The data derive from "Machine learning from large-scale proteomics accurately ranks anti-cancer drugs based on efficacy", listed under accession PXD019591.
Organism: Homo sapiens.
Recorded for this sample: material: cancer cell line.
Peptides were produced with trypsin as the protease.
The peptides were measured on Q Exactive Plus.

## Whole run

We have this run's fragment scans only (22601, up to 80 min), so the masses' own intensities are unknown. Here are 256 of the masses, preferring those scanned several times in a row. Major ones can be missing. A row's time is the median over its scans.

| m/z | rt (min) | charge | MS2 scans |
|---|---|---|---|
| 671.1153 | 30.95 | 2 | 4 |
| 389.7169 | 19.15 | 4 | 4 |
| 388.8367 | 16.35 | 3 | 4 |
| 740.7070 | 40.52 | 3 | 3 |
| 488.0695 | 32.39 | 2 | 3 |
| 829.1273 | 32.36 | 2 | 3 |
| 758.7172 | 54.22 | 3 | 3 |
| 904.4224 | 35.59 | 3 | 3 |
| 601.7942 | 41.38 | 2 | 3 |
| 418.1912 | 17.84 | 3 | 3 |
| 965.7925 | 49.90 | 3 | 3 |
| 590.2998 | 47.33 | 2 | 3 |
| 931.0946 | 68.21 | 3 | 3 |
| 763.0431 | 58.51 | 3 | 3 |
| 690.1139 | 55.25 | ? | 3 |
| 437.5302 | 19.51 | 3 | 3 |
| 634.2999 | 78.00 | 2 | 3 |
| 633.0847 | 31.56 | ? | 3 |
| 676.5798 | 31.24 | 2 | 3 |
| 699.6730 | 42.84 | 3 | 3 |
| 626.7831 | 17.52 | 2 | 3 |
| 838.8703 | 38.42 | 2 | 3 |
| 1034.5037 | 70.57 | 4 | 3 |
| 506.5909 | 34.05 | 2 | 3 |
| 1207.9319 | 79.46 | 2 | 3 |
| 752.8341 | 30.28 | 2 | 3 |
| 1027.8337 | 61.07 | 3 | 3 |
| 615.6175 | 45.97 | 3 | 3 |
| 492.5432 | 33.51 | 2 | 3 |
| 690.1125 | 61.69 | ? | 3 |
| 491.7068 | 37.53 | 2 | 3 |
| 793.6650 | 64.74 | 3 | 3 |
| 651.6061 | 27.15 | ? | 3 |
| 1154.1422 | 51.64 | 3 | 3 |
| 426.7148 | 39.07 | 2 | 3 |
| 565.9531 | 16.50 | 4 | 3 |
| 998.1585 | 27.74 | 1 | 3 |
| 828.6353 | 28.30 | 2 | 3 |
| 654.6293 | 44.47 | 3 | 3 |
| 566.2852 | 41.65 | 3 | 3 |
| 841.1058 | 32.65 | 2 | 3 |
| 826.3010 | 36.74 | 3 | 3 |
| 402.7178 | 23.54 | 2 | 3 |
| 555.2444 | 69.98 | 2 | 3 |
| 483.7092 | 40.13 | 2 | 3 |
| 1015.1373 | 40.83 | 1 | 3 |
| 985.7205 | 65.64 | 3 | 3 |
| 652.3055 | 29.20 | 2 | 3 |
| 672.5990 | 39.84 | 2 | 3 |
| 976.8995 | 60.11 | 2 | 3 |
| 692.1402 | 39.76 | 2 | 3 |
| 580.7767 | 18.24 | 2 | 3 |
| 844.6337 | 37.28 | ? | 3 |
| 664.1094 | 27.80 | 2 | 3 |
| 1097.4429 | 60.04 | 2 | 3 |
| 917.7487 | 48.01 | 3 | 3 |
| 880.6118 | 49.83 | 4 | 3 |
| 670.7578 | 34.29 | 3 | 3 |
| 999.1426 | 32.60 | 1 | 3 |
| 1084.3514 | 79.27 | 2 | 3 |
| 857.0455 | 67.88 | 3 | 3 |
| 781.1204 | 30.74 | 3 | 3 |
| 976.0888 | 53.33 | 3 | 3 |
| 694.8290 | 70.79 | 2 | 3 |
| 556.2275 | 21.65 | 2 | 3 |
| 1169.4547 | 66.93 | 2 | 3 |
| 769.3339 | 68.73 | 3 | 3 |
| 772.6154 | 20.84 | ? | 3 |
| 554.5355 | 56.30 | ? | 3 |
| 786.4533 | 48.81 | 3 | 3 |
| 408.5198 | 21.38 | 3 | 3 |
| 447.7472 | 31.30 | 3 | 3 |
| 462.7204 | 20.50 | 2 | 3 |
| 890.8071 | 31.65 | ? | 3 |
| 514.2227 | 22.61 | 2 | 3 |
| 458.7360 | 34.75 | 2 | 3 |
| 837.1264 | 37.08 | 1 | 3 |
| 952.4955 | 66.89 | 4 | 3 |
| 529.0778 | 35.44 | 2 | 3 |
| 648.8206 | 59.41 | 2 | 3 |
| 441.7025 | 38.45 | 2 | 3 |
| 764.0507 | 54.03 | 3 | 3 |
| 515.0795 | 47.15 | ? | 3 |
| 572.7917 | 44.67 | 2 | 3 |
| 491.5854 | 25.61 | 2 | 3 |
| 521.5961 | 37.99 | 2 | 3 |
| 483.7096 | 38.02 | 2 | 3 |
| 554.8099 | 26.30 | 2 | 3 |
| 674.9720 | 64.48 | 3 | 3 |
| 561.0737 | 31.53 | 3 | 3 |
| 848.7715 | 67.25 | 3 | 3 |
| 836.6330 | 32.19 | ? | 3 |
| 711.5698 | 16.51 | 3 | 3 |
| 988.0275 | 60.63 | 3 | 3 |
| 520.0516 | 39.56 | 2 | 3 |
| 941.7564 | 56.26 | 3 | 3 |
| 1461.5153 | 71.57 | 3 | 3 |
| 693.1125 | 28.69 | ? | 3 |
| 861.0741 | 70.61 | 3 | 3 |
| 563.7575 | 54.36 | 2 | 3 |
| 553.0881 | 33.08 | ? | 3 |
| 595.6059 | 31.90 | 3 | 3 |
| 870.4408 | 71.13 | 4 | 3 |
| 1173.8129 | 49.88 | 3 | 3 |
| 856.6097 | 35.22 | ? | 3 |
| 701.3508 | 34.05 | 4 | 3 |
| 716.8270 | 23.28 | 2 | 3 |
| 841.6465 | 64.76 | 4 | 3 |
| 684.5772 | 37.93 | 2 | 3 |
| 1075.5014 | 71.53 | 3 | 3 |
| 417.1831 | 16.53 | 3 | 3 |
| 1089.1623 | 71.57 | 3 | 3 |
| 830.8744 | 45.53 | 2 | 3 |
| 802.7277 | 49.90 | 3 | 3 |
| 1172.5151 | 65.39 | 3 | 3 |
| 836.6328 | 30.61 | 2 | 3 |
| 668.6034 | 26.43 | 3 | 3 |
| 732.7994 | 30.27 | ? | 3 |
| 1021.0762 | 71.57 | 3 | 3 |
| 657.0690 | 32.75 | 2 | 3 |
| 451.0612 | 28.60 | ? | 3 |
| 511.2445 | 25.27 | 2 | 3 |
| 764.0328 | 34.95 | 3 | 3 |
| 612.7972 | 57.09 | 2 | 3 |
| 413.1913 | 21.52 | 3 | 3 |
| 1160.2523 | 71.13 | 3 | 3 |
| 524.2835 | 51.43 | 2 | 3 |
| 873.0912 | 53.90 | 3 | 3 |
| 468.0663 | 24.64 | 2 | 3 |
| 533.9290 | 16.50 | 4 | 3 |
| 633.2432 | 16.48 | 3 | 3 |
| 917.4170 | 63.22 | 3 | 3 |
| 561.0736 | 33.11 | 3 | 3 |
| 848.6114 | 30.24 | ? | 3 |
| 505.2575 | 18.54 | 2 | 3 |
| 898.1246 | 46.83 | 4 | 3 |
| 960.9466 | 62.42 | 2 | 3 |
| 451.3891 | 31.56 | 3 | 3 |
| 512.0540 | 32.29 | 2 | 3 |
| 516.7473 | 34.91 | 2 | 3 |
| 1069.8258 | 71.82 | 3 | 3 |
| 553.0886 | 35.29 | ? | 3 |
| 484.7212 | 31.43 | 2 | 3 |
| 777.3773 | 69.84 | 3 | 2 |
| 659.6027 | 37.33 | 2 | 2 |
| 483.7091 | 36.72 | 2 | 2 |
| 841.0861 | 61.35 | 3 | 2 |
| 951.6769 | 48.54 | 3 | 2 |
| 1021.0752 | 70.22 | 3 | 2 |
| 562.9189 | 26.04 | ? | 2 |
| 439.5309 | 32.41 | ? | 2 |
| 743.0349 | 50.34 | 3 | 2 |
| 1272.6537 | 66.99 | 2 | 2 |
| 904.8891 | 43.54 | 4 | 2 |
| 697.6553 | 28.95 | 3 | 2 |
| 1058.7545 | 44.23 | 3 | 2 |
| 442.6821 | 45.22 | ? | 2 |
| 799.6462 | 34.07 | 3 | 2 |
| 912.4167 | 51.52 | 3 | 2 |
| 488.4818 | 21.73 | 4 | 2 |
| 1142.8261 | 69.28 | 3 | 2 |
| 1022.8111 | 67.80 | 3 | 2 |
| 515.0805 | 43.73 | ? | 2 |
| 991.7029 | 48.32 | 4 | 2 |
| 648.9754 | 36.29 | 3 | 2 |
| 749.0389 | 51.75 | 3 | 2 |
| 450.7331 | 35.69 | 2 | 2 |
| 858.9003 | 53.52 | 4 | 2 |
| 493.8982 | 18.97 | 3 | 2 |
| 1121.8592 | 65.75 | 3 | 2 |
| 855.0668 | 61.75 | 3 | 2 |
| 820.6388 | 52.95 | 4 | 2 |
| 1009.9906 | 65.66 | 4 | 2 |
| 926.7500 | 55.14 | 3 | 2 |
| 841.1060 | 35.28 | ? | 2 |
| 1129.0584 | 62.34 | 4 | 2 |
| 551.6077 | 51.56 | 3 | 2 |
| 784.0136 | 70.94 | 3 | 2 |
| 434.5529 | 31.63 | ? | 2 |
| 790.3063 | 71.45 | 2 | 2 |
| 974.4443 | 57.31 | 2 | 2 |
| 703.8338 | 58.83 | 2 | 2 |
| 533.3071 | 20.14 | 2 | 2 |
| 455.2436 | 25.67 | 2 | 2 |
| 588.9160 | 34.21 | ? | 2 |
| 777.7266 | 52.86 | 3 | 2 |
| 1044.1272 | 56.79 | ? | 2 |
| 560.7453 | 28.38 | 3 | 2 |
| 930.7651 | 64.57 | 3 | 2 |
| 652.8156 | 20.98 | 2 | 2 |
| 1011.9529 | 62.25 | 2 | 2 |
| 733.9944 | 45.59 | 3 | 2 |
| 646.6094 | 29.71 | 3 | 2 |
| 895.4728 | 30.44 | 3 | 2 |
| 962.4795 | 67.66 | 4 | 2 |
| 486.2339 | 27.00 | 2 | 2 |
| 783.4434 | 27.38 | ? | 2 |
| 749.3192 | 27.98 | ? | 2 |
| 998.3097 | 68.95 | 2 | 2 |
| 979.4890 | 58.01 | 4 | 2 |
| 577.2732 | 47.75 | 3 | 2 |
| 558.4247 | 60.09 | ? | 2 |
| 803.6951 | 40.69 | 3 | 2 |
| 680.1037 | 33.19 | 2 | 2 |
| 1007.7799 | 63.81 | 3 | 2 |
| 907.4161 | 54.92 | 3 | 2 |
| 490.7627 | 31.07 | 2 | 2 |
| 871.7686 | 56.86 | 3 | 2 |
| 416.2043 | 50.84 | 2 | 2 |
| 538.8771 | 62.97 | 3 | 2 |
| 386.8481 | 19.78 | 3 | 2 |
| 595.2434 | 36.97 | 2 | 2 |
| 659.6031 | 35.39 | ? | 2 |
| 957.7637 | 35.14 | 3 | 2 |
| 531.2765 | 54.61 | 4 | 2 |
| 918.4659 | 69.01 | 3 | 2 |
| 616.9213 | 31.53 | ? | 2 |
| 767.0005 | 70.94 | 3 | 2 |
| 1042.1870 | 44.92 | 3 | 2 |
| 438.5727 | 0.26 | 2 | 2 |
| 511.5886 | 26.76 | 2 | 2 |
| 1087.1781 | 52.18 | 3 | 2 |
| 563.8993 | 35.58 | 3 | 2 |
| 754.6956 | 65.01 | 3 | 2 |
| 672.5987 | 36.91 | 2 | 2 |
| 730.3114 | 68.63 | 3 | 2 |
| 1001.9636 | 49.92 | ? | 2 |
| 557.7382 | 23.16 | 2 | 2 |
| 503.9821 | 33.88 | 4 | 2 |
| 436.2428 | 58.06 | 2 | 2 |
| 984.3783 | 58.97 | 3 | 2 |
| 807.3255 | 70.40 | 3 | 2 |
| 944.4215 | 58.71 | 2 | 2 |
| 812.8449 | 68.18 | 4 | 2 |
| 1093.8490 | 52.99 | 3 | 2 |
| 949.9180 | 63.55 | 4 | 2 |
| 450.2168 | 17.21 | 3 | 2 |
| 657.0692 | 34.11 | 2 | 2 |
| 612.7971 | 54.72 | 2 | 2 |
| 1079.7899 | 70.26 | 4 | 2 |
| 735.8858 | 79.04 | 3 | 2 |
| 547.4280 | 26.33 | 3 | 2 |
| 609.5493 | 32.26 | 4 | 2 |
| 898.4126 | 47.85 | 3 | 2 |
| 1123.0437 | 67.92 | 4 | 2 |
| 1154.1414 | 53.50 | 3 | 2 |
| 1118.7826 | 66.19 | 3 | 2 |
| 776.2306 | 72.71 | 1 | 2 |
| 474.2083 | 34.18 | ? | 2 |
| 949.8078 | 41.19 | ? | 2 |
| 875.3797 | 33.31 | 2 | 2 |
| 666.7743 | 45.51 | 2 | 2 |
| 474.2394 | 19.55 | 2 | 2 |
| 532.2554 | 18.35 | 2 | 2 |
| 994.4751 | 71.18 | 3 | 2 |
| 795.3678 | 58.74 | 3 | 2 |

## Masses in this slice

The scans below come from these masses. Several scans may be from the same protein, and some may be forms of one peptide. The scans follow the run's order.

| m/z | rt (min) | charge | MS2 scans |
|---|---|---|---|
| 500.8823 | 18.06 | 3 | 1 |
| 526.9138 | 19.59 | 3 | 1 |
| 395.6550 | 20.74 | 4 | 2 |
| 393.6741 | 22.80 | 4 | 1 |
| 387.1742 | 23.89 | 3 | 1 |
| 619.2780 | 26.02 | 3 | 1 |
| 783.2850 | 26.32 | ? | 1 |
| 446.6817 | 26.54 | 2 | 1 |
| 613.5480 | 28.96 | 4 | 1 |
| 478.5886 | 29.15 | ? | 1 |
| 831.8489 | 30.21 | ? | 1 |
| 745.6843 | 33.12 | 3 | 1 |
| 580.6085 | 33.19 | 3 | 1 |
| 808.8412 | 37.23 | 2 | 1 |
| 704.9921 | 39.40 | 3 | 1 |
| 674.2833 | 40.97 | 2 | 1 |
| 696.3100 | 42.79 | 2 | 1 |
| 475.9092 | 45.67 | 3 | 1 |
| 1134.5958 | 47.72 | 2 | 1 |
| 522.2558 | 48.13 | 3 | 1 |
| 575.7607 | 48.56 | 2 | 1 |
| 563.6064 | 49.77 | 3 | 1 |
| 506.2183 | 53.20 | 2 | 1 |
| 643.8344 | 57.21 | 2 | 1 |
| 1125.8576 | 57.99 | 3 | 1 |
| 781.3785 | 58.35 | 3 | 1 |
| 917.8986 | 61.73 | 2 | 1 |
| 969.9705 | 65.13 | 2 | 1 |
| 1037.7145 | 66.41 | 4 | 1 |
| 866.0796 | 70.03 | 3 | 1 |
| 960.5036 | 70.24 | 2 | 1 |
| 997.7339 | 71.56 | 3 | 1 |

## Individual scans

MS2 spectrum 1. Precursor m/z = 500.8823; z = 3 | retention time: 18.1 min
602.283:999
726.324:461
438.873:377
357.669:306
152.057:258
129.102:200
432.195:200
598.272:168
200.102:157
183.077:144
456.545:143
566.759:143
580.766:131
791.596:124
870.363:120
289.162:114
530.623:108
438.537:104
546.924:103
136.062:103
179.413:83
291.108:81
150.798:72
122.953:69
ID: AQAS(ph)VTHGAHGDGGR
Posterior probability: 0.75
Lower-ranked matches: AQASVT(ph)HGAHGDGGR (0.10)
Same sequence; the site is what is uncertain.
Source protein: Protein PRRC2A (PRRC2A, P48634)
What each peak is for the first candidate:
- b(2)-17, 183.077
- b(2), 200.102
- y(3), 289.162
- y(9)(2+), 432.195
- y(12)-98(2+), 566.759
- y(6), 598.272
- y(13)-98(2+), 602.283
- y(8), 726.324

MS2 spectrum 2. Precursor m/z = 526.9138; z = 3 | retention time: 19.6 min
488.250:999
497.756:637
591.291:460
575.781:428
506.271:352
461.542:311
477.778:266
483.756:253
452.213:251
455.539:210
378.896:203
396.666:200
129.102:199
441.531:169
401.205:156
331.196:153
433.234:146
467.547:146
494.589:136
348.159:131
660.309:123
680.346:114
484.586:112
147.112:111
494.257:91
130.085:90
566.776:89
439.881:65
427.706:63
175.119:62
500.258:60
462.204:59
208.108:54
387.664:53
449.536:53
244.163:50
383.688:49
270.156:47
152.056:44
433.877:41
ID: RRPESAPAESS(ph)PSK
Posterior probability: 0.80
Lower-ranked matches: RRPESAPAES(ph)SPSK (0.05)
Same sequence; the site is what is uncertain.
Source protein: Son of sevenless homolog 1 (SOS1, Q07889)
What each peak is for the first candidate:
- y(1)-18, 129.102
- y(1)-17, 130.085
- y(1), 147.112
- b(4)(2+), 270.156
- y(3), 331.196
- b(8)(2+), 433.234
- precursor-98(3+), 494.257
- precursor-98(3+) iso1, 494.589
- b(9)(2+), 497.756
- b(11)-98(2+), 575.781
- b(6)-17, 680.346

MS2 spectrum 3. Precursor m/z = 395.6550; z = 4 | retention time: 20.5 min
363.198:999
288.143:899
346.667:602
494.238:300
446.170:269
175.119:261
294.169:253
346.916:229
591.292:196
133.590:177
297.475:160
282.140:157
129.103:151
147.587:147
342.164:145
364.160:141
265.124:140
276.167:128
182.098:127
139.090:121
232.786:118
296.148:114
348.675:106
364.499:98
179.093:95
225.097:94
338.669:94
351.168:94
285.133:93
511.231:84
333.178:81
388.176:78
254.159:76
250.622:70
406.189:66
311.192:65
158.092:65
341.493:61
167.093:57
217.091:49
ID: RHS(ph)HSHS(ph)PMSTR
Posterior probability: 0.50
Lower-ranked matches: RHSHS(ph)HS(ph)PMSTR (0.30); RHS(ph)HS(ph)HSPMSTR (0.15)
Same sequence; the site is what is uncertain.
Source protein: Transformer-2 protein homolog beta (TRA2B, P62995)
What each peak is for the first candidate:
- b(2)(2+), 147.587
- y(1)-17, 158.092
- y(1), 175.119
- b(3)-98(2+), 182.098
- HS internal, 225.097
- y(2), 276.167
- b(2), 294.169
- y(5)(2+), 296.148
- y(3), 363.198
- b(7)-98(2+), 446.170
- y(4), 494.238
- y(9)-98(2+), 511.231
- y(5), 591.292

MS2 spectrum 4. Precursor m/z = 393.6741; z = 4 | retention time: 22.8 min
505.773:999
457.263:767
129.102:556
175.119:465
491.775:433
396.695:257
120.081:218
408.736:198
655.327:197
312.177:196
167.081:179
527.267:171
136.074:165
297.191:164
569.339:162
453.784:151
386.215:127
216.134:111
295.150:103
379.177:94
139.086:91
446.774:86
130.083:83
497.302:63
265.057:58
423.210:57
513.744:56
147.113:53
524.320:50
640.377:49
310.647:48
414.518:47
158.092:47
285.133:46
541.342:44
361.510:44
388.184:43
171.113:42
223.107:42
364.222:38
ID: SKSY(ph)SFHQSQHR
Posterior probability: 0.45
Lower-ranked matches: SKS(ph)YSFHQSQHR (0.40); S(ph)KSYSFHQSQHR (0.05)
Same sequence; the site is what is uncertain.
Source protein: Periphilin-1 (PPHLN1, Q8NEY8)
What each peak is for the first candidate:
- imm F, 120.081
- imm Y, 136.074
- y(1)-17, 158.092
- y(1), 175.119
- b(2), 216.134
- y(2)-17, 295.150
- y(2), 312.177
- y(6)-17(2+), 388.184
- y(6)(2+), 396.695
- y(3)-17, 423.210
- y(8)(2+), 513.744
- y(4), 527.267
- y(5), 655.327

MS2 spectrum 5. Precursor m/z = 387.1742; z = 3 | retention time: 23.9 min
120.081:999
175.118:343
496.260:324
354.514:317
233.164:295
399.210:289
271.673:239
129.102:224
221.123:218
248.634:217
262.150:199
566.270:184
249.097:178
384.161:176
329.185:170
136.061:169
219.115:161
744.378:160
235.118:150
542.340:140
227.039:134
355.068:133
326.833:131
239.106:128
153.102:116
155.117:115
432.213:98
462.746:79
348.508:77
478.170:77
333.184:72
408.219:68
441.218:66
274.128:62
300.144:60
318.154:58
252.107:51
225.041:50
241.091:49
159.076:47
ID: T(ph)PHTFPHSR
Posterior probability: 0.98
Source protein: Pericentriolar material 1 protein (PCM1, Q15154)
What each peak is:
- imm F, 120.081
- y(1), 175.118
- PH internal, 235.118
- y(4)(2+), 248.634
- y(2), 262.150
- b(3)-98, 318.154
- y(8)(3+), 326.833
- precursor-98(3+), 354.514
- y(3), 399.210
- y(7)-18(2+), 432.213
- y(7)(2+), 441.218
- y(4), 496.260
- b(5)-98, 566.270
- y(6), 744.378

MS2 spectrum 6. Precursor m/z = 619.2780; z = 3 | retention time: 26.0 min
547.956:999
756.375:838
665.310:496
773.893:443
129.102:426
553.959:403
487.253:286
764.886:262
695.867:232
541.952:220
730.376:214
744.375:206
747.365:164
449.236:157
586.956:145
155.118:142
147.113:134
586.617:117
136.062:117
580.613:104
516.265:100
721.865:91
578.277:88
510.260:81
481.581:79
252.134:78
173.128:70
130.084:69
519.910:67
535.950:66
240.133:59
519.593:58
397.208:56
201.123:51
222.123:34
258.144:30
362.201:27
ID: LSS(ph)LRAS(ph)TSKSESSQK
Posterior probability: 0.35
Lower-ranked matches: LSS(ph)LRASTS(ph)KSESSQK (0.30); LSS(ph)LRAST(ph)SKSESSQK (0.20)
Same sequence; the site is what is uncertain.
Source protein: Small ribosomal subunit protein eS6 (RPS6, P62753)
What each peak is for the first candidate:
- y(1)-18, 129.102
- y(1)-17, 130.084
- y(1), 147.113
- a(2), 173.128
- b(2), 201.123
- y(2)-17, 258.144
- y(3), 362.201
- y(7)(2+), 397.208
- y(4), 449.236
- y(5), 578.277
- precursor-98(3+), 586.617
- precursor-98(3+) iso1, 586.956
- y(6), 665.310
- y(13)-98(2+), 695.867

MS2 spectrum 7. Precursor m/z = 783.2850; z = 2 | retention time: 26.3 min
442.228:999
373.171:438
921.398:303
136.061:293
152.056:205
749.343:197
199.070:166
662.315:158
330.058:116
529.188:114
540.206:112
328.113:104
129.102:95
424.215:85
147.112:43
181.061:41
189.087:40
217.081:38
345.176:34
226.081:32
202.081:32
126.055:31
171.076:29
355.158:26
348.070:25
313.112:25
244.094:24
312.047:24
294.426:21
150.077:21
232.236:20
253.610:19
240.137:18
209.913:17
ID: ESENSGDSGYPS(ph)EK
Posterior probability: 0.99
Source protein: Eukaryotic elongation factor 2 kinase (EEF2K, O00418)
What each peak is:
- y(1)-18, 129.102
- y(1), 147.112
- a(2), 189.087
- b(2)-18, 199.070
- NS internal, 202.081
- b(2), 217.081
- EN-18 internal, 226.081
- EN internal, 244.094
- b(3)-18, 328.113
- y(3)-98, 345.176
- y(4)-98, 442.228
- b(5)-18, 529.188
- y(4), 540.206
- y(6)-98, 662.315
- y(7)-98, 749.343
- y(9)-98, 921.398

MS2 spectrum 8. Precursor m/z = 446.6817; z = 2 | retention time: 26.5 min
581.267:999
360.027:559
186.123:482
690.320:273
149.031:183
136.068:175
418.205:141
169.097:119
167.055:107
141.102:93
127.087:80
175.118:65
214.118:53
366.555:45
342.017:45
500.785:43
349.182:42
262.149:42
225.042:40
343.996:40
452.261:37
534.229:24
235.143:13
ID: NVYS(ph)SSR
Posterior probability: 0.90
Source protein: Serine/arginine-rich splicing factor 10 (SRSF10, O75494)
What each peak is:
- y(1), 175.118
- a(2), 186.123
- b(2), 214.118
- y(2), 262.149
- y(3), 349.182
- y(4)-98, 418.205
- y(5)-98, 581.267

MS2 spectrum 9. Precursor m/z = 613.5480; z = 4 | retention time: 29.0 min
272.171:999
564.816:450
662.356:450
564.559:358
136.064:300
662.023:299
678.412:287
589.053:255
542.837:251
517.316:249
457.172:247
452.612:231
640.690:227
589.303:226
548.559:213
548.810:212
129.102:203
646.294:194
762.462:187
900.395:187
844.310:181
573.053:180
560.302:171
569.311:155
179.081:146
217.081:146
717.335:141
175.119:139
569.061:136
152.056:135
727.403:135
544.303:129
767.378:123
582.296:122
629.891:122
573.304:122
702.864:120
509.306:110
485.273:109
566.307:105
ID: RVGM(ox)ADANS(ph)PPKPLSKPRT(ph)PR
Posterior probability: 0.75
Lower-ranked matches: RVGM(ox)ADANS(ph)PPKPLS(ph)KPRTPR (0.15)
Same sequence; the site is what is uncertain.
Source protein: DNA (cytosine-5)-methyltransferase 1 (DNMT1, P26358)
What each peak is for the first candidate:
- y(1), 175.119
- y(2), 272.171
- y(12)(3+), 485.273
- y(9)-98(2+), 517.316
- y(9)(2+), 566.307
- b(6)-64, 582.296
- precursor-98(4+), 589.053
- precursor-98(4+) iso1, 589.303
- y(11)-98(2+), 629.891
- b(6), 646.294
- y(12)-98(2+), 678.412
- b(7), 717.335
- y(12)(2+), 727.403
- b(8)-64, 767.378
- b(9)-98, 900.395

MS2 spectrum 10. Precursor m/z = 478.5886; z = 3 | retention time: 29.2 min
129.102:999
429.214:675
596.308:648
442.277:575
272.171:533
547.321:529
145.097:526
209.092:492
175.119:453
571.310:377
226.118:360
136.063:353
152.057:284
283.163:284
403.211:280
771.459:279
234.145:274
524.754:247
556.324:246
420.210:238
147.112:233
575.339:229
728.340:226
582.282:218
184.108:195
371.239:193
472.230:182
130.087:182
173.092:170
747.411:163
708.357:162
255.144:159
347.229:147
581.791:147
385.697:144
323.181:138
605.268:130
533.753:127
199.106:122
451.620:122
ID: NKPRS(ph)PVVELSK
Posterior probability: 0.99
Source protein: Beta-adrenergic receptor kinase 1 (GRK2, P25098)
What each peak is:
- y(1)-18, 129.102
- y(1)-17, 130.087
- y(1), 147.112
- b(2)-17, 226.118
- y(2), 234.145
- b(5)-98(2+), 283.163
- y(3), 347.229
- y(10)-98(2+), 547.321
- y(5), 575.339
- y(10)(2+), 596.308
- y(7), 771.459

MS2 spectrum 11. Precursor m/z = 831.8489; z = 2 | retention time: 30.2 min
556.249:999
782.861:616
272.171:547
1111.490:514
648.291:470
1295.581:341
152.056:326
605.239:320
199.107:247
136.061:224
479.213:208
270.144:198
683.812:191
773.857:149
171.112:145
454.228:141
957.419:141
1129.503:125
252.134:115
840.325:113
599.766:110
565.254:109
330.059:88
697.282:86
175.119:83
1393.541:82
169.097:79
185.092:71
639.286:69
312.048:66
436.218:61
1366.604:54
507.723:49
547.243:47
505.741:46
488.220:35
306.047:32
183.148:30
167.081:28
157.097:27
ID: TPAPSPGPGSC(cam)GSAS(ph)PR
Posterior probability: 0.90
Lower-ranked matches: TPAPSPGPGSC(cam)GS(ph)ASPR (0.05)
Same sequence; the site is what is uncertain.
Source protein: D site-binding protein (DBP, Q10586)
What each peak is for the first candidate:
- PS-28 internal, 157.097
- PS-18 internal, 167.081
- PA internal, 169.097
- a(2), 171.112
- y(1), 175.119
- PS internal, 185.092
- b(2), 199.107
- b(3)-18, 252.134
- b(3), 270.144
- y(2), 272.171
- b(5)-18, 436.218
- b(5), 454.228
- y(10)-98(2+), 479.213
- y(11)-98(2+), 507.723
- y(12)-98(2+), 556.249
- y(13)-98(2+), 599.766
- y(12)(2+), 605.239
- y(14)-98(2+), 648.291
- y(15)-98(2+), 683.812
- y(14)(2+), 697.282
- precursor-98(2+), 782.861
- y(10)-98, 957.419
- y(12)-98, 1111.490
- y(14)-98, 1295.581
- y(15)-98, 1366.604
- y(14), 1393.541

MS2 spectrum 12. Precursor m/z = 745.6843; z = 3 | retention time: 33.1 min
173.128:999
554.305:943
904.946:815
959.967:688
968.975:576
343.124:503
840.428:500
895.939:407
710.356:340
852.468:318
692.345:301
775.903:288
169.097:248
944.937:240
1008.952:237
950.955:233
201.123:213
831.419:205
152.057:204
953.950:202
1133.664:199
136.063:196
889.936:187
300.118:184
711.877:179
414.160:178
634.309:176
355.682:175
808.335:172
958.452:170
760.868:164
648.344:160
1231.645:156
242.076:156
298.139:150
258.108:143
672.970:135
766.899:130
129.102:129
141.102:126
ID: not identified

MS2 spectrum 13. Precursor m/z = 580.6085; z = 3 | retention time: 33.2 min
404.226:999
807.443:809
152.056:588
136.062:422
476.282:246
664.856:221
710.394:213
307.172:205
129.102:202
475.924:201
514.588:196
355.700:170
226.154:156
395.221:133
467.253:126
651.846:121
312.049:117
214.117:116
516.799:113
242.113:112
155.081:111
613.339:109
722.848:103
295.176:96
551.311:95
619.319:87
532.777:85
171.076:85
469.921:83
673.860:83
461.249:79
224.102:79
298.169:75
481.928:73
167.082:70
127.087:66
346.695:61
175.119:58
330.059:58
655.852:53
ID: (pyro)-QSPGSTS(ph)PKPPHTLSR
Posterior probability: 0.98
Source protein: Ribosomal RNA-processing protein 8 (RRP8, O43159)
What each peak is:
- PG-28 internal, 127.087
- PG internal, 155.081
- a(2), 171.076
- y(1), 175.119
- SPG-18 internal, 224.102
- PK internal, 226.154
- SPG internal, 242.113
- y(5)-18(2+), 298.169
- y(5)(2+), 307.172
- y(6)-18(2+), 346.695
- y(6)(2+), 355.700
- y(7)-18(2+), 395.221
- y(7)(2+), 404.226
- y(4), 476.282
- y(14)(3+), 514.588
- y(9)(2+), 516.799
- y(10)-98(2+), 551.311
- y(5), 613.339
- y(13)-98(2+), 673.860
- y(6), 710.394
- y(13)(2+), 722.848
- y(7), 807.443

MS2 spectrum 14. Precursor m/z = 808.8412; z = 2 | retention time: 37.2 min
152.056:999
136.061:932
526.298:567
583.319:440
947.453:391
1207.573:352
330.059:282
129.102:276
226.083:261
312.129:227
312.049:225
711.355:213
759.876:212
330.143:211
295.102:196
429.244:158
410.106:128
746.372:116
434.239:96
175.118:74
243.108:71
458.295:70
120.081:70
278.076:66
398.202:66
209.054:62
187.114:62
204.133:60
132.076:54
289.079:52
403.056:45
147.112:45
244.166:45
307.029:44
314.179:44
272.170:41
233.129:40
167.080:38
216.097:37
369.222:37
ID: NQS(ph)PYSNYGPPQGK
Posterior probability: 0.99
Source protein: Interleukin enhancer-binding factor 3 (ILF3, Q12906)
What each peak is:
- y(1)-18, 129.102
- y(1), 147.112
- y(2), 204.133
- b(2)-17, 226.083
- b(2), 243.108
- b(3)-98, 312.129
- y(3)-18, 314.179
- b(3), 410.106
- y(4), 429.244
- y(5), 526.298
- y(6), 583.319
- y(7), 746.372
- y(9), 947.453
- y(11), 1207.573

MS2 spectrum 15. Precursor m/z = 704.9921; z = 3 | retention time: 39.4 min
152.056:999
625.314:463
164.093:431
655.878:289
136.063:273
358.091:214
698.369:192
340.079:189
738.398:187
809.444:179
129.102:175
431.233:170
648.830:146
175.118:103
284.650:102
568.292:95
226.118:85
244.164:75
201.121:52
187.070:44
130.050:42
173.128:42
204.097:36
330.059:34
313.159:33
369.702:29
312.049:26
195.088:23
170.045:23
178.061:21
ID: LSLEGHGNTS(ph)PMALGHGQAR
Posterior probability: 0.75
Lower-ranked matches: LSLEGHGNT(ph)SPMALGHGQAR (0.15)
Same sequence; the site is what is uncertain.
Source protein: Microtubule organization protein AKNA (AKNA, Q7Z591)
What each peak is for the first candidate:
- a(2), 173.128
- y(1), 175.118
- b(2), 201.121
- y(5)(2+), 284.650
- y(6)(2+), 313.159
- y(7)(2+), 369.702
- y(4), 431.233
- y(5), 568.292
- y(6), 625.314
- y(7), 738.398

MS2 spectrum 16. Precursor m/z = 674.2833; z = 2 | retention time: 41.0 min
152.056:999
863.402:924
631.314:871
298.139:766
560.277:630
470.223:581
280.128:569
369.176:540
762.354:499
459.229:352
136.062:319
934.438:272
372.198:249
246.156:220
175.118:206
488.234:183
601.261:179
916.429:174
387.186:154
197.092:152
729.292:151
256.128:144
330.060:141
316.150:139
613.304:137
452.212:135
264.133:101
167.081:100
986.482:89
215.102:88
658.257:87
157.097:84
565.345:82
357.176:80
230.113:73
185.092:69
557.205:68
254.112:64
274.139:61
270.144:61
ID: (ac)-ATTATMATSGS(ph)AR
Posterior probability: 0.95
Source protein: Eukaryotic initiation factor 4A-III (EIF4A3, P38919)
What each peak is:
- y(1), 175.118
- b(2)-18, 197.092
- b(2), 215.102
- y(2), 246.156
- TTA-18 internal, 256.128
- TTA internal, 274.139
- b(3)-18, 298.139
- b(3), 316.150
- b(4)-18, 369.176
- y(4)-98, 372.198
- b(4), 387.186
- y(5)-98, 459.229
- b(5)-18, 470.223
- b(5), 488.234
- y(5), 557.205
- y(6)-98, 560.277
- b(6)-18, 601.261
- y(7)-98, 631.314
- y(6), 658.257
- y(7), 729.292
- y(8)-98, 762.354
- y(9)-98, 863.402
- y(10)-98, 934.438

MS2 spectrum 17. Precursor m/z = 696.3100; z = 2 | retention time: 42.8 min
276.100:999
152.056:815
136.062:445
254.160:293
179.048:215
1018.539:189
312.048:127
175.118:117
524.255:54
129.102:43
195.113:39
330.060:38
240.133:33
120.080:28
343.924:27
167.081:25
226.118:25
ID: RPGGSS(ph)PLNAVPC(cam)
Posterior probability: 0.60
Lower-ranked matches: RPGGS(ph)SPLNAVPC(cam) (0.15); another sequence or form (0.25)
Same sequence; the site is what is uncertain.
Source protein: Protein PRRC2A (PRRC2A, P48634), if the peptide is right
What each peak is for the first candidate:
- y(1), 179.048
- b(2), 254.160
- y(2), 276.100
- b(6)-98, 524.255
- b(11)-98, 1018.539

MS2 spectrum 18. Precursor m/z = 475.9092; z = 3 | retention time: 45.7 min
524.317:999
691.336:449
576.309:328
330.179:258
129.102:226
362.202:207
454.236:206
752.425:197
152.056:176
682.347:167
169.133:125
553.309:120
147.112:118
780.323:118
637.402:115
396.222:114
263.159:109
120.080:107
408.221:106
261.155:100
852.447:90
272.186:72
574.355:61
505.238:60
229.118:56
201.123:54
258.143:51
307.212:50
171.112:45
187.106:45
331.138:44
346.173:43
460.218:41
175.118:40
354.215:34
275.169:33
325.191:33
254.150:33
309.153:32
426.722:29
ID: KPVAGALDVS(ph)FNK
Posterior probability: 0.99
Source protein: COP9 signalosome complex subunit 8 (COPS8, Q99627)
What each peak is:
- imm F, 120.080
- y(1)-18, 129.102
- y(1), 147.112
- VA internal, 171.112
- LD-28 internal, 201.123
- LD internal, 229.118
- b(6)-17(2+), 254.150
- y(2), 261.155
- b(3)-18, 307.212
- y(6)-98(2+), 346.173
- PVAGA internal, 396.222
- y(3), 408.221
- b(6), 524.317
- y(5)-98, 576.309
- b(7), 637.402
- y(6)-98, 691.336
- b(8), 752.425

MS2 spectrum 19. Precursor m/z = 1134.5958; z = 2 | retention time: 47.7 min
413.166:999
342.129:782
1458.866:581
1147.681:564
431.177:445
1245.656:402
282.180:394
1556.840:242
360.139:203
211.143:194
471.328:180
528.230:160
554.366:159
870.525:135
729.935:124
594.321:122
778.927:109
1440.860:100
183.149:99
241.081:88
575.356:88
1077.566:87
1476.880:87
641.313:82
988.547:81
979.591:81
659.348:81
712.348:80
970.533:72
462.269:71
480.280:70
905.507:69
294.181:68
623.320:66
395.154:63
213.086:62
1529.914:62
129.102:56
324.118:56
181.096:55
ID: (ac)-SETAPLAPTIPAPAEKT(ph)PVKK
Posterior probability: 0.90
Source protein: Histone H1.3 (H1-3, P16402)
What each peak is:
- y(1)-18, 129.102
- PL-28 internal, 183.149
- PL internal, 211.143
- b(2)-18, 241.081
- APL internal, 282.180
- b(3)-18, 342.129
- b(3), 360.139
- b(4)-18, 413.166
- b(4), 431.177
- y(4), 471.328
- PLAPT internal, 480.280
- b(5), 528.230
- y(5)-98, 554.366
- PAPAEK internal, 594.321
- b(6), 641.313
- b(7), 712.348
- y(14)-98(2+), 729.935
- y(14)(2+), 778.927
- y(17)-98(2+), 870.525
- y(9)-98, 979.591
- y(9), 1077.566
- y(11)-98, 1147.681
- y(11), 1245.656
- y(14)-98, 1458.866
- y(15)-98, 1529.914
- y(14), 1556.840

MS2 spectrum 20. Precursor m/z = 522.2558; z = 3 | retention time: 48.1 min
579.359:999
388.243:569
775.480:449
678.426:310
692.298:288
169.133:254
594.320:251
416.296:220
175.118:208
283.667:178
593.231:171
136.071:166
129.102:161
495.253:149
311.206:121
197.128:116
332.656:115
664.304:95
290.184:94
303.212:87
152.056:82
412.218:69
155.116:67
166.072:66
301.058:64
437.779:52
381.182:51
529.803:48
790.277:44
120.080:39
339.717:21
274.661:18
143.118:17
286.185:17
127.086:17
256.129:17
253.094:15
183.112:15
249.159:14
ID: S(ph)IKS(ph)DVPVYLKR
Posterior probability: 0.99
Source protein: Centrosomal protein of 170 kDa (CEP170, Q5SW79)
What each peak is:
- VP-28 internal, 169.133
- y(1), 175.118
- b(2)-98, 183.112
- VP internal, 197.128
- a(2), 253.094
- y(2)-17, 286.185
- y(4)(2+), 290.184
- y(2), 303.212
- b(3)-98, 311.206
- y(5)(2+), 339.717
- y(6)(2+), 388.243
- y(3), 416.296
- y(7)(2+), 437.779
- y(9)-98(2+), 529.803
- y(4), 579.359
- b(5)-98, 593.231
- y(5), 678.426
- b(6)-98, 692.298
- y(6), 775.480
- b(6), 790.277

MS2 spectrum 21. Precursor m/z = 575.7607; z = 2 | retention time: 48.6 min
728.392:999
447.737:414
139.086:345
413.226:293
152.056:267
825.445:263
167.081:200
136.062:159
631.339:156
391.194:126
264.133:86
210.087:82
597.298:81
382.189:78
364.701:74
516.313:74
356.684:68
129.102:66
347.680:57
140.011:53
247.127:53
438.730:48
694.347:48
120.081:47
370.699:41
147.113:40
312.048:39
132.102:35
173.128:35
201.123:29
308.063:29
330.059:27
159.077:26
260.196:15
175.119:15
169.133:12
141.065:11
ID: ASS(ph)PPDRIDI
Posterior probability: 0.98
Source protein: Arginine and glutamate-rich protein 1 (ARGLU1, Q9NWB6)
What each peak is:
- y(1), 132.102
- b(2)-18, 141.065
- b(2), 159.077
- y(2), 247.127
- b(3)-18, 308.063
- y(6)(2+), 364.701
- y(7)(2+), 413.226
- y(8)-98(2+), 447.737
- y(4), 516.313
- PDRID internal, 597.298
- y(5), 631.339
- PPDRID internal, 694.347
- y(6), 728.392
- y(7), 825.445

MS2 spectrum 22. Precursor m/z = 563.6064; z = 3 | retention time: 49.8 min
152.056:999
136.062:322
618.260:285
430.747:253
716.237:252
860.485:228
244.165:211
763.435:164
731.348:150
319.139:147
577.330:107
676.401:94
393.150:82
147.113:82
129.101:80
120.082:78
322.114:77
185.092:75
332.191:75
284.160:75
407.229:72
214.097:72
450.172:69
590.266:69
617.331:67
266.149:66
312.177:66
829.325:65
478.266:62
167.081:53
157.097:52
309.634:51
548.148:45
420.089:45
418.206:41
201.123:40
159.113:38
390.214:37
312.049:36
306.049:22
ID: S(ph)DHAGPAIPSVVAYPK
Posterior probability: 0.99
Source protein: MAP/microtubule affinity-regulating kinase 3 (MARK3, P27448)
What each peak is:
- y(1)-18, 129.101
- y(1), 147.113
- PS-28 internal, 157.097
- PS-18 internal, 167.081
- PS internal, 185.092
- y(2), 244.165
- PSV-18 internal, 266.149
- PSV internal, 284.160
- b(7)-98(2+), 309.634
- b(3)-98, 322.114
- b(4)-98, 393.150
- y(3), 407.229
- b(3), 420.089
- y(8)(2+), 430.747
- b(5)-98, 450.172
- y(4), 478.266
- b(5), 548.148
- y(5), 577.330
- PSVVAY internal, 617.331
- b(7)-98, 618.260
- y(6), 676.401
- b(7), 716.237
- b(8)-98, 731.348
- y(7), 763.435
- b(8), 829.325
- y(8), 860.485

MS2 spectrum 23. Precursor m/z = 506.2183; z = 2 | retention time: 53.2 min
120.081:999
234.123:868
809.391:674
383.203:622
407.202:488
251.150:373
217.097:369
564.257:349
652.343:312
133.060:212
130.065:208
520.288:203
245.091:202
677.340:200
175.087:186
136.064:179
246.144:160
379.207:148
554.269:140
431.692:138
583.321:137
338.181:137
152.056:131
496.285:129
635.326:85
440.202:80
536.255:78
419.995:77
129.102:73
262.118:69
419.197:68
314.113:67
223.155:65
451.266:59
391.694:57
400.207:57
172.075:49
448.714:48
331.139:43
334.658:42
ID: NFS(ph)SLHLN
Posterior probability: 0.98
Source protein: Mitogen-activated protein kinase kinase kinase 20 (MAP3K20, Q9NYL2)
What each peak is:
- imm F, 120.081
- y(1), 133.060
- LH-28 internal, 223.155
- a(2), 234.123
- b(2)-17, 245.091
- y(2), 246.144
- LH internal, 251.150
- b(2), 262.118
- b(3)-98, 331.139
- b(6)-98(2+), 334.658
- SLH internal, 338.181
- y(3), 383.203
- y(7)-98(2+), 400.207
- SLHL internal, 451.266
- y(4), 496.285
- y(5), 583.321
- y(6)-98, 652.343

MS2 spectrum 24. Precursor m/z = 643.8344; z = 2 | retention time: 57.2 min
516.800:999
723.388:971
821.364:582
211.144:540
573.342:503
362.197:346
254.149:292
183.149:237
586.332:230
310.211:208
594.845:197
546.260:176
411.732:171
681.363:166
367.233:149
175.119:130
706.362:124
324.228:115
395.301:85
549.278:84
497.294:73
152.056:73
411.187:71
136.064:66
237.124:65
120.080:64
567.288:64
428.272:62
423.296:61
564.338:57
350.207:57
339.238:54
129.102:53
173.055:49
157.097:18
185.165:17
ID: none found

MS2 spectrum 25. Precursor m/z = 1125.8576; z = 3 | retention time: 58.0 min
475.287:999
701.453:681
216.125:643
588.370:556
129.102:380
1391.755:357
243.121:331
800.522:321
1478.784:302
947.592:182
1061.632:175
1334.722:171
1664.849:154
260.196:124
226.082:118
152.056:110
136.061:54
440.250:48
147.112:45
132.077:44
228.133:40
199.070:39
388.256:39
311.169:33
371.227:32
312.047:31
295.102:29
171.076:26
ID: LES(ph)KPSNGDSSSINQSADSGGTDNFVLISQLK
Posterior probability: 0.35
Lower-ranked matches: LESKPSNGDS(ph)SSINQSADSGGTDNFVLISQLK (0.10); LESKPSNGDSS(ph)SINQSADSGGTDNFVLISQLK (0.10); LESKPSNGDSSS(ph)INQSADSGGTDNFVLISQLK (0.10); another sequence or form (0.35)
Same sequence; the site is what is uncertain.
Source protein: Protein FAM76B (FAM76B, Q5HYJ3), if the peptide is right
What each peak is for the first candidate:
- y(1)-18, 129.102
- y(1), 147.112
- IN internal, 228.133
- y(2), 260.196
- y(3)-17, 371.227
- y(3), 388.256
- b(4)-98, 440.250
- y(4), 475.287
- y(5), 588.370
- y(6), 701.453
- y(7), 800.522
- y(8), 947.592
- y(9), 1061.632
- y(12), 1334.722
- y(13), 1391.755
- y(14), 1478.784
- y(16), 1664.849

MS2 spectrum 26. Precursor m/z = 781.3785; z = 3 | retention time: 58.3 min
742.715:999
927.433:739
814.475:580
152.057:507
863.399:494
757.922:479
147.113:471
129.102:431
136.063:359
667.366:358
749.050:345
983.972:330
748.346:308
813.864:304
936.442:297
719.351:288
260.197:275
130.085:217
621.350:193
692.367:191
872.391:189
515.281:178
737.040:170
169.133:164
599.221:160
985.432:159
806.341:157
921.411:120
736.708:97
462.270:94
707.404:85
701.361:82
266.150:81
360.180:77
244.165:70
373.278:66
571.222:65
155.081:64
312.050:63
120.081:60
ID: (pyro)-QDSS(ph)PHLTSQRPVDMVQLLK
Posterior probability: 0.80
Lower-ranked matches: (pyro)-QDS(ph)SPHLTSQRPVDMVQLLK (0.10)
Same sequence; the site is what is uncertain.
Source protein: Msx2-interacting protein (SPEN, Q96T58)
What each peak is for the first candidate:
- y(1)-18, 129.102
- y(1)-17, 130.085
- y(1), 147.113
- y(2), 260.197
- y(3), 373.278
- y(12)(2+), 707.404
- y(13)(2+), 757.922
- b(14)(2+), 806.341
- y(14)(2+), 814.475
- b(16)(2+), 921.411
- b(17)-98(2+), 936.442
- b(17)(2+), 985.432

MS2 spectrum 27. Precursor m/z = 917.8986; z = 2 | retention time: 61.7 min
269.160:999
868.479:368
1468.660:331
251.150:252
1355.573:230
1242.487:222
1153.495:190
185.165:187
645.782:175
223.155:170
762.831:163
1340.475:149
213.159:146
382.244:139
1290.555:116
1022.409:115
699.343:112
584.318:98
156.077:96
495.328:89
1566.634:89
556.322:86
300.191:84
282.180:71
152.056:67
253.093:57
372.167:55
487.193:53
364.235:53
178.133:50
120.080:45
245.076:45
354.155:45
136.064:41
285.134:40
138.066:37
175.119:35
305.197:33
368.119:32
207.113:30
ID: LVSFHDDS(ph)DEDLLHI
Posterior probability: 0.99
Source protein: Cation-independent mannose-6-phosphate receptor (IGF2R, P11717)
What each peak is:
- imm F, 120.080
- a(2), 185.165
- b(2), 213.159
- DE internal, 245.076
- y(2)-18, 251.150
- HD internal, 253.093
- y(2), 269.160
- b(3)-18, 282.180
- FH internal, 285.134
- b(3), 300.191
- SFH-18 internal, 354.155
- y(3)-18, 364.235
- HDD internal, 368.119
- SFH internal, 372.167
- y(3), 382.244
- SFHD internal, 487.193
- y(4), 495.328
- a(5), 556.322
- b(5), 584.318
- y(11)-98(2+), 645.782
- b(6), 699.343
- y(13)-98(2+), 762.831
- y(10)-98, 1153.495
- b(11)-98, 1242.487
- y(11)-98, 1290.555
- b(11), 1340.475
- b(12)-98, 1355.573
- b(13)-98, 1468.660
- b(13), 1566.634

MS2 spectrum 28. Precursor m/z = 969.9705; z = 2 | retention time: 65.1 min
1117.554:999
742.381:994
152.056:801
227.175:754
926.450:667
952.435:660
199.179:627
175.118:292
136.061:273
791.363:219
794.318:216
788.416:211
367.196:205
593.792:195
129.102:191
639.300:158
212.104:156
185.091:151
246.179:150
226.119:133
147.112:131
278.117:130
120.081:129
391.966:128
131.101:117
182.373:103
ID: ILMPSLS(ph)PTMEEGNIVK
Posterior probability: 0.85
Lower-ranked matches: another sequence or form (0.15)
Source protein: Pyruvate dehydrogenase protein X component, mitochondrial (PDHX, O00330)
What each peak is:
- y(1)-18, 129.102
- y(1), 147.112
- PS internal, 185.091
- a(2), 199.179
- b(2), 227.175
- y(2), 246.179
- y(11)-98(2+), 593.792
- y(14)-98(2+), 742.381
- y(7), 788.416
- y(14)(2+), 791.363
- y(10), 1117.554

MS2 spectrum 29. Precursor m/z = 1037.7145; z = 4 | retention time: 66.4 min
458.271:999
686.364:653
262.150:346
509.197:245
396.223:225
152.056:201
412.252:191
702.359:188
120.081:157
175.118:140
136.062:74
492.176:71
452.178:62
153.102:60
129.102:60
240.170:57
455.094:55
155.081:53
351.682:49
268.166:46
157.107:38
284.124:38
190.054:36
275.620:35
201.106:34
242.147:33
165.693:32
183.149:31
ID: (pyro)-QNEPGLQTEDVQKPPLQMDNSVFLDDDS(ph)NQPM(ox)PVSR
Posterior probability: 0.25
Lower-ranked matches: (pyro)-QNEPGLQTEDVQKPPLQMDNS(ph)VFLDDDSNQPM(ox)PVSR (0.20); (pyro)-QNEPGLQT(ph)EDVQKPPLQMDNSVFLDDDSNQPM(ox)PVSR (0.10); (pyro)-QNEPGLQT(ph)EDVQKPPLQM(ox)DNSVFLDDDSNQPMPVSR (0.05); another sequence or form (0.40)
Same sequence; the site is what is uncertain.
Source protein: UPF0688 protein C1orf174 (C1orf174, Q8IYL3), if the peptide is right
What each peak is for the first candidate:
- imm F, 120.081
- PG internal, 155.081
- y(1)-18, 157.107
- y(1), 175.118
- LQ internal, 242.147
- y(2), 262.150
- PGL internal, 268.166
- EPG internal, 284.124
- y(6)(2+), 351.682
- PGLQ internal, 396.223
- b(4), 452.178
- y(4), 458.271
- b(5), 509.197
- y(6), 702.359

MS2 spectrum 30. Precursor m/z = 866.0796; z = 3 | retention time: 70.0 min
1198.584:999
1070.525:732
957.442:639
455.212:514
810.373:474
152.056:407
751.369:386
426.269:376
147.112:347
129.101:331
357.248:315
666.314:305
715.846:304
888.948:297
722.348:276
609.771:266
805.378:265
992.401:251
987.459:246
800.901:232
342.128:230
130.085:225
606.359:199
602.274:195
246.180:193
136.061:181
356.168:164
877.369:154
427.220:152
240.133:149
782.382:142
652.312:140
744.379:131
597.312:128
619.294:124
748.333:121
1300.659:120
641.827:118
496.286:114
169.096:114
ID: (pyro)-QTELFAHFIQPAAQKT(ph)PTS(ph)PLK
Posterior probability: 0.95
Source protein: SWI/SNF-related matrix-associated actin-dependent regulator of chromatin subfamily A member 5 (SMARCA5, O60264)
What each peak is:
- y(1)-18, 129.101
- y(1)-17, 130.085
- y(1), 147.112
- PA internal, 169.096
- PAA internal, 240.133
- b(3), 342.128
- FAH internal, 356.168
- y(3), 357.248
- y(4)-98, 426.269
- a(4), 427.220
- b(4), 455.212
- PAAQK internal, 496.286
- b(5), 602.274
- y(6), 722.348
- a(7), 782.382
- y(7)-98, 805.378
- b(7), 810.373
- b(16)-98(2+), 888.948
- b(8), 957.442
- b(9), 1070.525
- b(10), 1198.584
- y(12)-98, 1300.659

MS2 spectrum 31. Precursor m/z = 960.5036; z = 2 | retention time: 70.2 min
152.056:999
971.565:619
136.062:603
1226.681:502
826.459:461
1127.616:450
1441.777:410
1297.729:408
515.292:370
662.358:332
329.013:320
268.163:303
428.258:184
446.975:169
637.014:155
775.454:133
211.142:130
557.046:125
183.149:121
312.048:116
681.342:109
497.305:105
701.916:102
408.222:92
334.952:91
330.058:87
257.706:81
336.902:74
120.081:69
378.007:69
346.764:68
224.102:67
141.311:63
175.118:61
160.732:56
ID: GLPLGSAVSS(ph)PVLFSPVGR
Posterior probability: 0.75
Lower-ranked matches: GLPLGSAVS(ph)SPVLFSPVGR (0.20)
Same sequence; the site is what is uncertain.
Source protein: Nuclear pore complex protein Nup133 (NUP133, Q8WUM0)
What each peak is for the first candidate:
- imm F, 120.081
- y(1), 175.118
- LP-28 internal, 183.149
- LP internal, 211.142
- b(3), 268.163
- y(4), 428.258
- y(5), 515.292
- y(6), 662.358
- y(7), 775.454
- y(17)-98(2+), 826.459
- y(9), 971.565
- y(11)-98, 1127.616
- y(12)-98, 1226.681
- y(13)-98, 1297.729
- y(15)-98, 1441.777

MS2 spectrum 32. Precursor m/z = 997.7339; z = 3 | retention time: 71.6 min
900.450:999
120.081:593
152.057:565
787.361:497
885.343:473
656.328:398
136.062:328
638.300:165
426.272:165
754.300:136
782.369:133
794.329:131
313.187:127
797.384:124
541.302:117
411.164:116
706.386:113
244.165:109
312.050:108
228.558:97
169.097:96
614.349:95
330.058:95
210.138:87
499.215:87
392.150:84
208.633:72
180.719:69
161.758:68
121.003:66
ID: GSATAES(ph)PVAC(cam)SNSC(cam)SSFILMDDLS(ph)PK
Posterior probability: 0.40
Lower-ranked matches: GS(ph)ATAESPVAC(cam)SNSC(cam)SSFILMDDLS(ph)PK (0.20); GSAT(ph)AESPVAC(cam)SNSC(cam)SSFILMDDLS(ph)PK (0.10); GSATAESPVAC(cam)SNSC(cam)SS(ph)FILMDDLS(ph)PK (0.05); another sequence or form (0.25)
Same sequence; the site is what is uncertain.
Source protein: PABIR family member 2 (PABIR2, Q7Z309), if the peptide is right
What each peak is for the first candidate:
- imm F, 120.081
- y(2), 244.165
- y(3)-98, 313.187
- y(3), 411.164
- y(4)-98, 426.272
- b(6)-18, 499.215
- y(5)-98, 541.302
- y(6)-98, 656.328
- y(6), 754.300
- b(9)-98, 782.369
- y(7)-98, 787.361
- y(7), 885.343
- y(8)-98, 900.450

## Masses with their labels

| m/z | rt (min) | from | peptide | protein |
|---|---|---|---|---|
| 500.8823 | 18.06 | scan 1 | AQAS(ph)VTHGAHGDGGR (site uncertain) | PRRC2A |
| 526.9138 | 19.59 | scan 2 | RRPESAPAESS(ph)PSK (site uncertain) | SOS1 |
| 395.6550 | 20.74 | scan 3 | RHS(ph)HSHS(ph)PMSTR (site uncertain) | TRA2B |
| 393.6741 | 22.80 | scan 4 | SKSY(ph)SFHQSQHR (site uncertain) | PPHLN1 |
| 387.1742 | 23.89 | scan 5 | T(ph)PHTFPHSR | PCM1 |
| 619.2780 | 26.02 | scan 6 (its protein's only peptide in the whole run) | LSS(ph)LRAS(ph)TSKSESSQK (site uncertain) | RPS6 (rests on one peptide) |
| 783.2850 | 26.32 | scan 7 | ESENSGDSGYPS(ph)EK | EEF2K |
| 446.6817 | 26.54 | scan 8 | NVYS(ph)SSR | SRSF10 |
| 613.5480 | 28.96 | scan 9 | RVGM(ox)ADANS(ph)PPKPLSKPRT(ph)PR (site uncertain) | DNMT1 |
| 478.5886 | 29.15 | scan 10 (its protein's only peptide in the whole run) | NKPRS(ph)PVVELSK | GRK2 (rests on one peptide) |
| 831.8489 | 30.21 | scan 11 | TPAPSPGPGSC(cam)GSAS(ph)PR (site uncertain) | DBP |
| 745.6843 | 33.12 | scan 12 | unlabelled | - |
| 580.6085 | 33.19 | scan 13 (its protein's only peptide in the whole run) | (pyro)-QSPGSTS(ph)PKPPHTLSR | RRP8 (rests on one peptide) |
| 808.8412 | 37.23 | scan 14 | NQS(ph)PYSNYGPPQGK | ILF3 |
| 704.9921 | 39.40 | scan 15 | LSLEGHGNTS(ph)PMALGHGQAR (site uncertain) | AKNA |
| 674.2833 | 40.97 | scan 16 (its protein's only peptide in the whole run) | (ac)-ATTATMATSGS(ph)AR | EIF4A3 (rests on one peptide) |
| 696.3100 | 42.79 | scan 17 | RPGGSS(ph)PLNAVPC(cam) (uncertain) | PRRC2A, if the peptide is right |
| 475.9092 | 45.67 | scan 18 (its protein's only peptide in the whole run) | KPVAGALDVS(ph)FNK | COPS8 (rests on one peptide) |
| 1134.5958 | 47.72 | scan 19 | (ac)-SETAPLAPTIPAPAEKT(ph)PVKK | H1-3 |
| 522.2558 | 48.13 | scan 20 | S(ph)IKS(ph)DVPVYLKR | CEP170 |
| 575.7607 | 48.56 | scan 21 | ASS(ph)PPDRIDI | ARGLU1 |
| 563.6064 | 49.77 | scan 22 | S(ph)DHAGPAIPSVVAYPK | MARK3 |
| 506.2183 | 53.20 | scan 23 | NFS(ph)SLHLN | MAP3K20 |
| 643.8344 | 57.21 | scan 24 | unlabelled | - |
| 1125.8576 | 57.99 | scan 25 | LES(ph)KPSNGDSSSINQSADSGGTDNFVLISQLK (only a guess) | FAM76B, if the peptide is right |
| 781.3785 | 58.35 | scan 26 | (pyro)-QDSS(ph)PHLTSQRPVDMVQLLK (site uncertain) | SPEN |
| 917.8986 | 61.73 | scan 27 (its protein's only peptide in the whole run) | LVSFHDDS(ph)DEDLLHI | IGF2R (rests on one peptide) |
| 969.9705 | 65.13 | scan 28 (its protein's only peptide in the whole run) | ILMPSLS(ph)PTMEEGNIVK | PDHX (rests on one peptide) |
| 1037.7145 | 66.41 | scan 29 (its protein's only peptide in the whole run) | (pyro)-QNEPGLQTEDVQKPPLQMDNSVFLDDDS(ph)NQPM(ox)PVSR (only a guess) | C1orf174, if the peptide is right (rests on one peptide) |
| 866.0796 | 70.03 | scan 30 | (pyro)-QTELFAHFIQPAAQKT(ph)PTS(ph)PLK | SMARCA5 |
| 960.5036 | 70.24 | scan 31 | GLPLGSAVSS(ph)PVLFSPVGR (site uncertain) | NUP133 |
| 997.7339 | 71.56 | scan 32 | GSATAES(ph)PVAC(cam)SNSC(cam)SSFILMDDLS(ph)PK (only a guess) | PABIR2, if the peptide is right |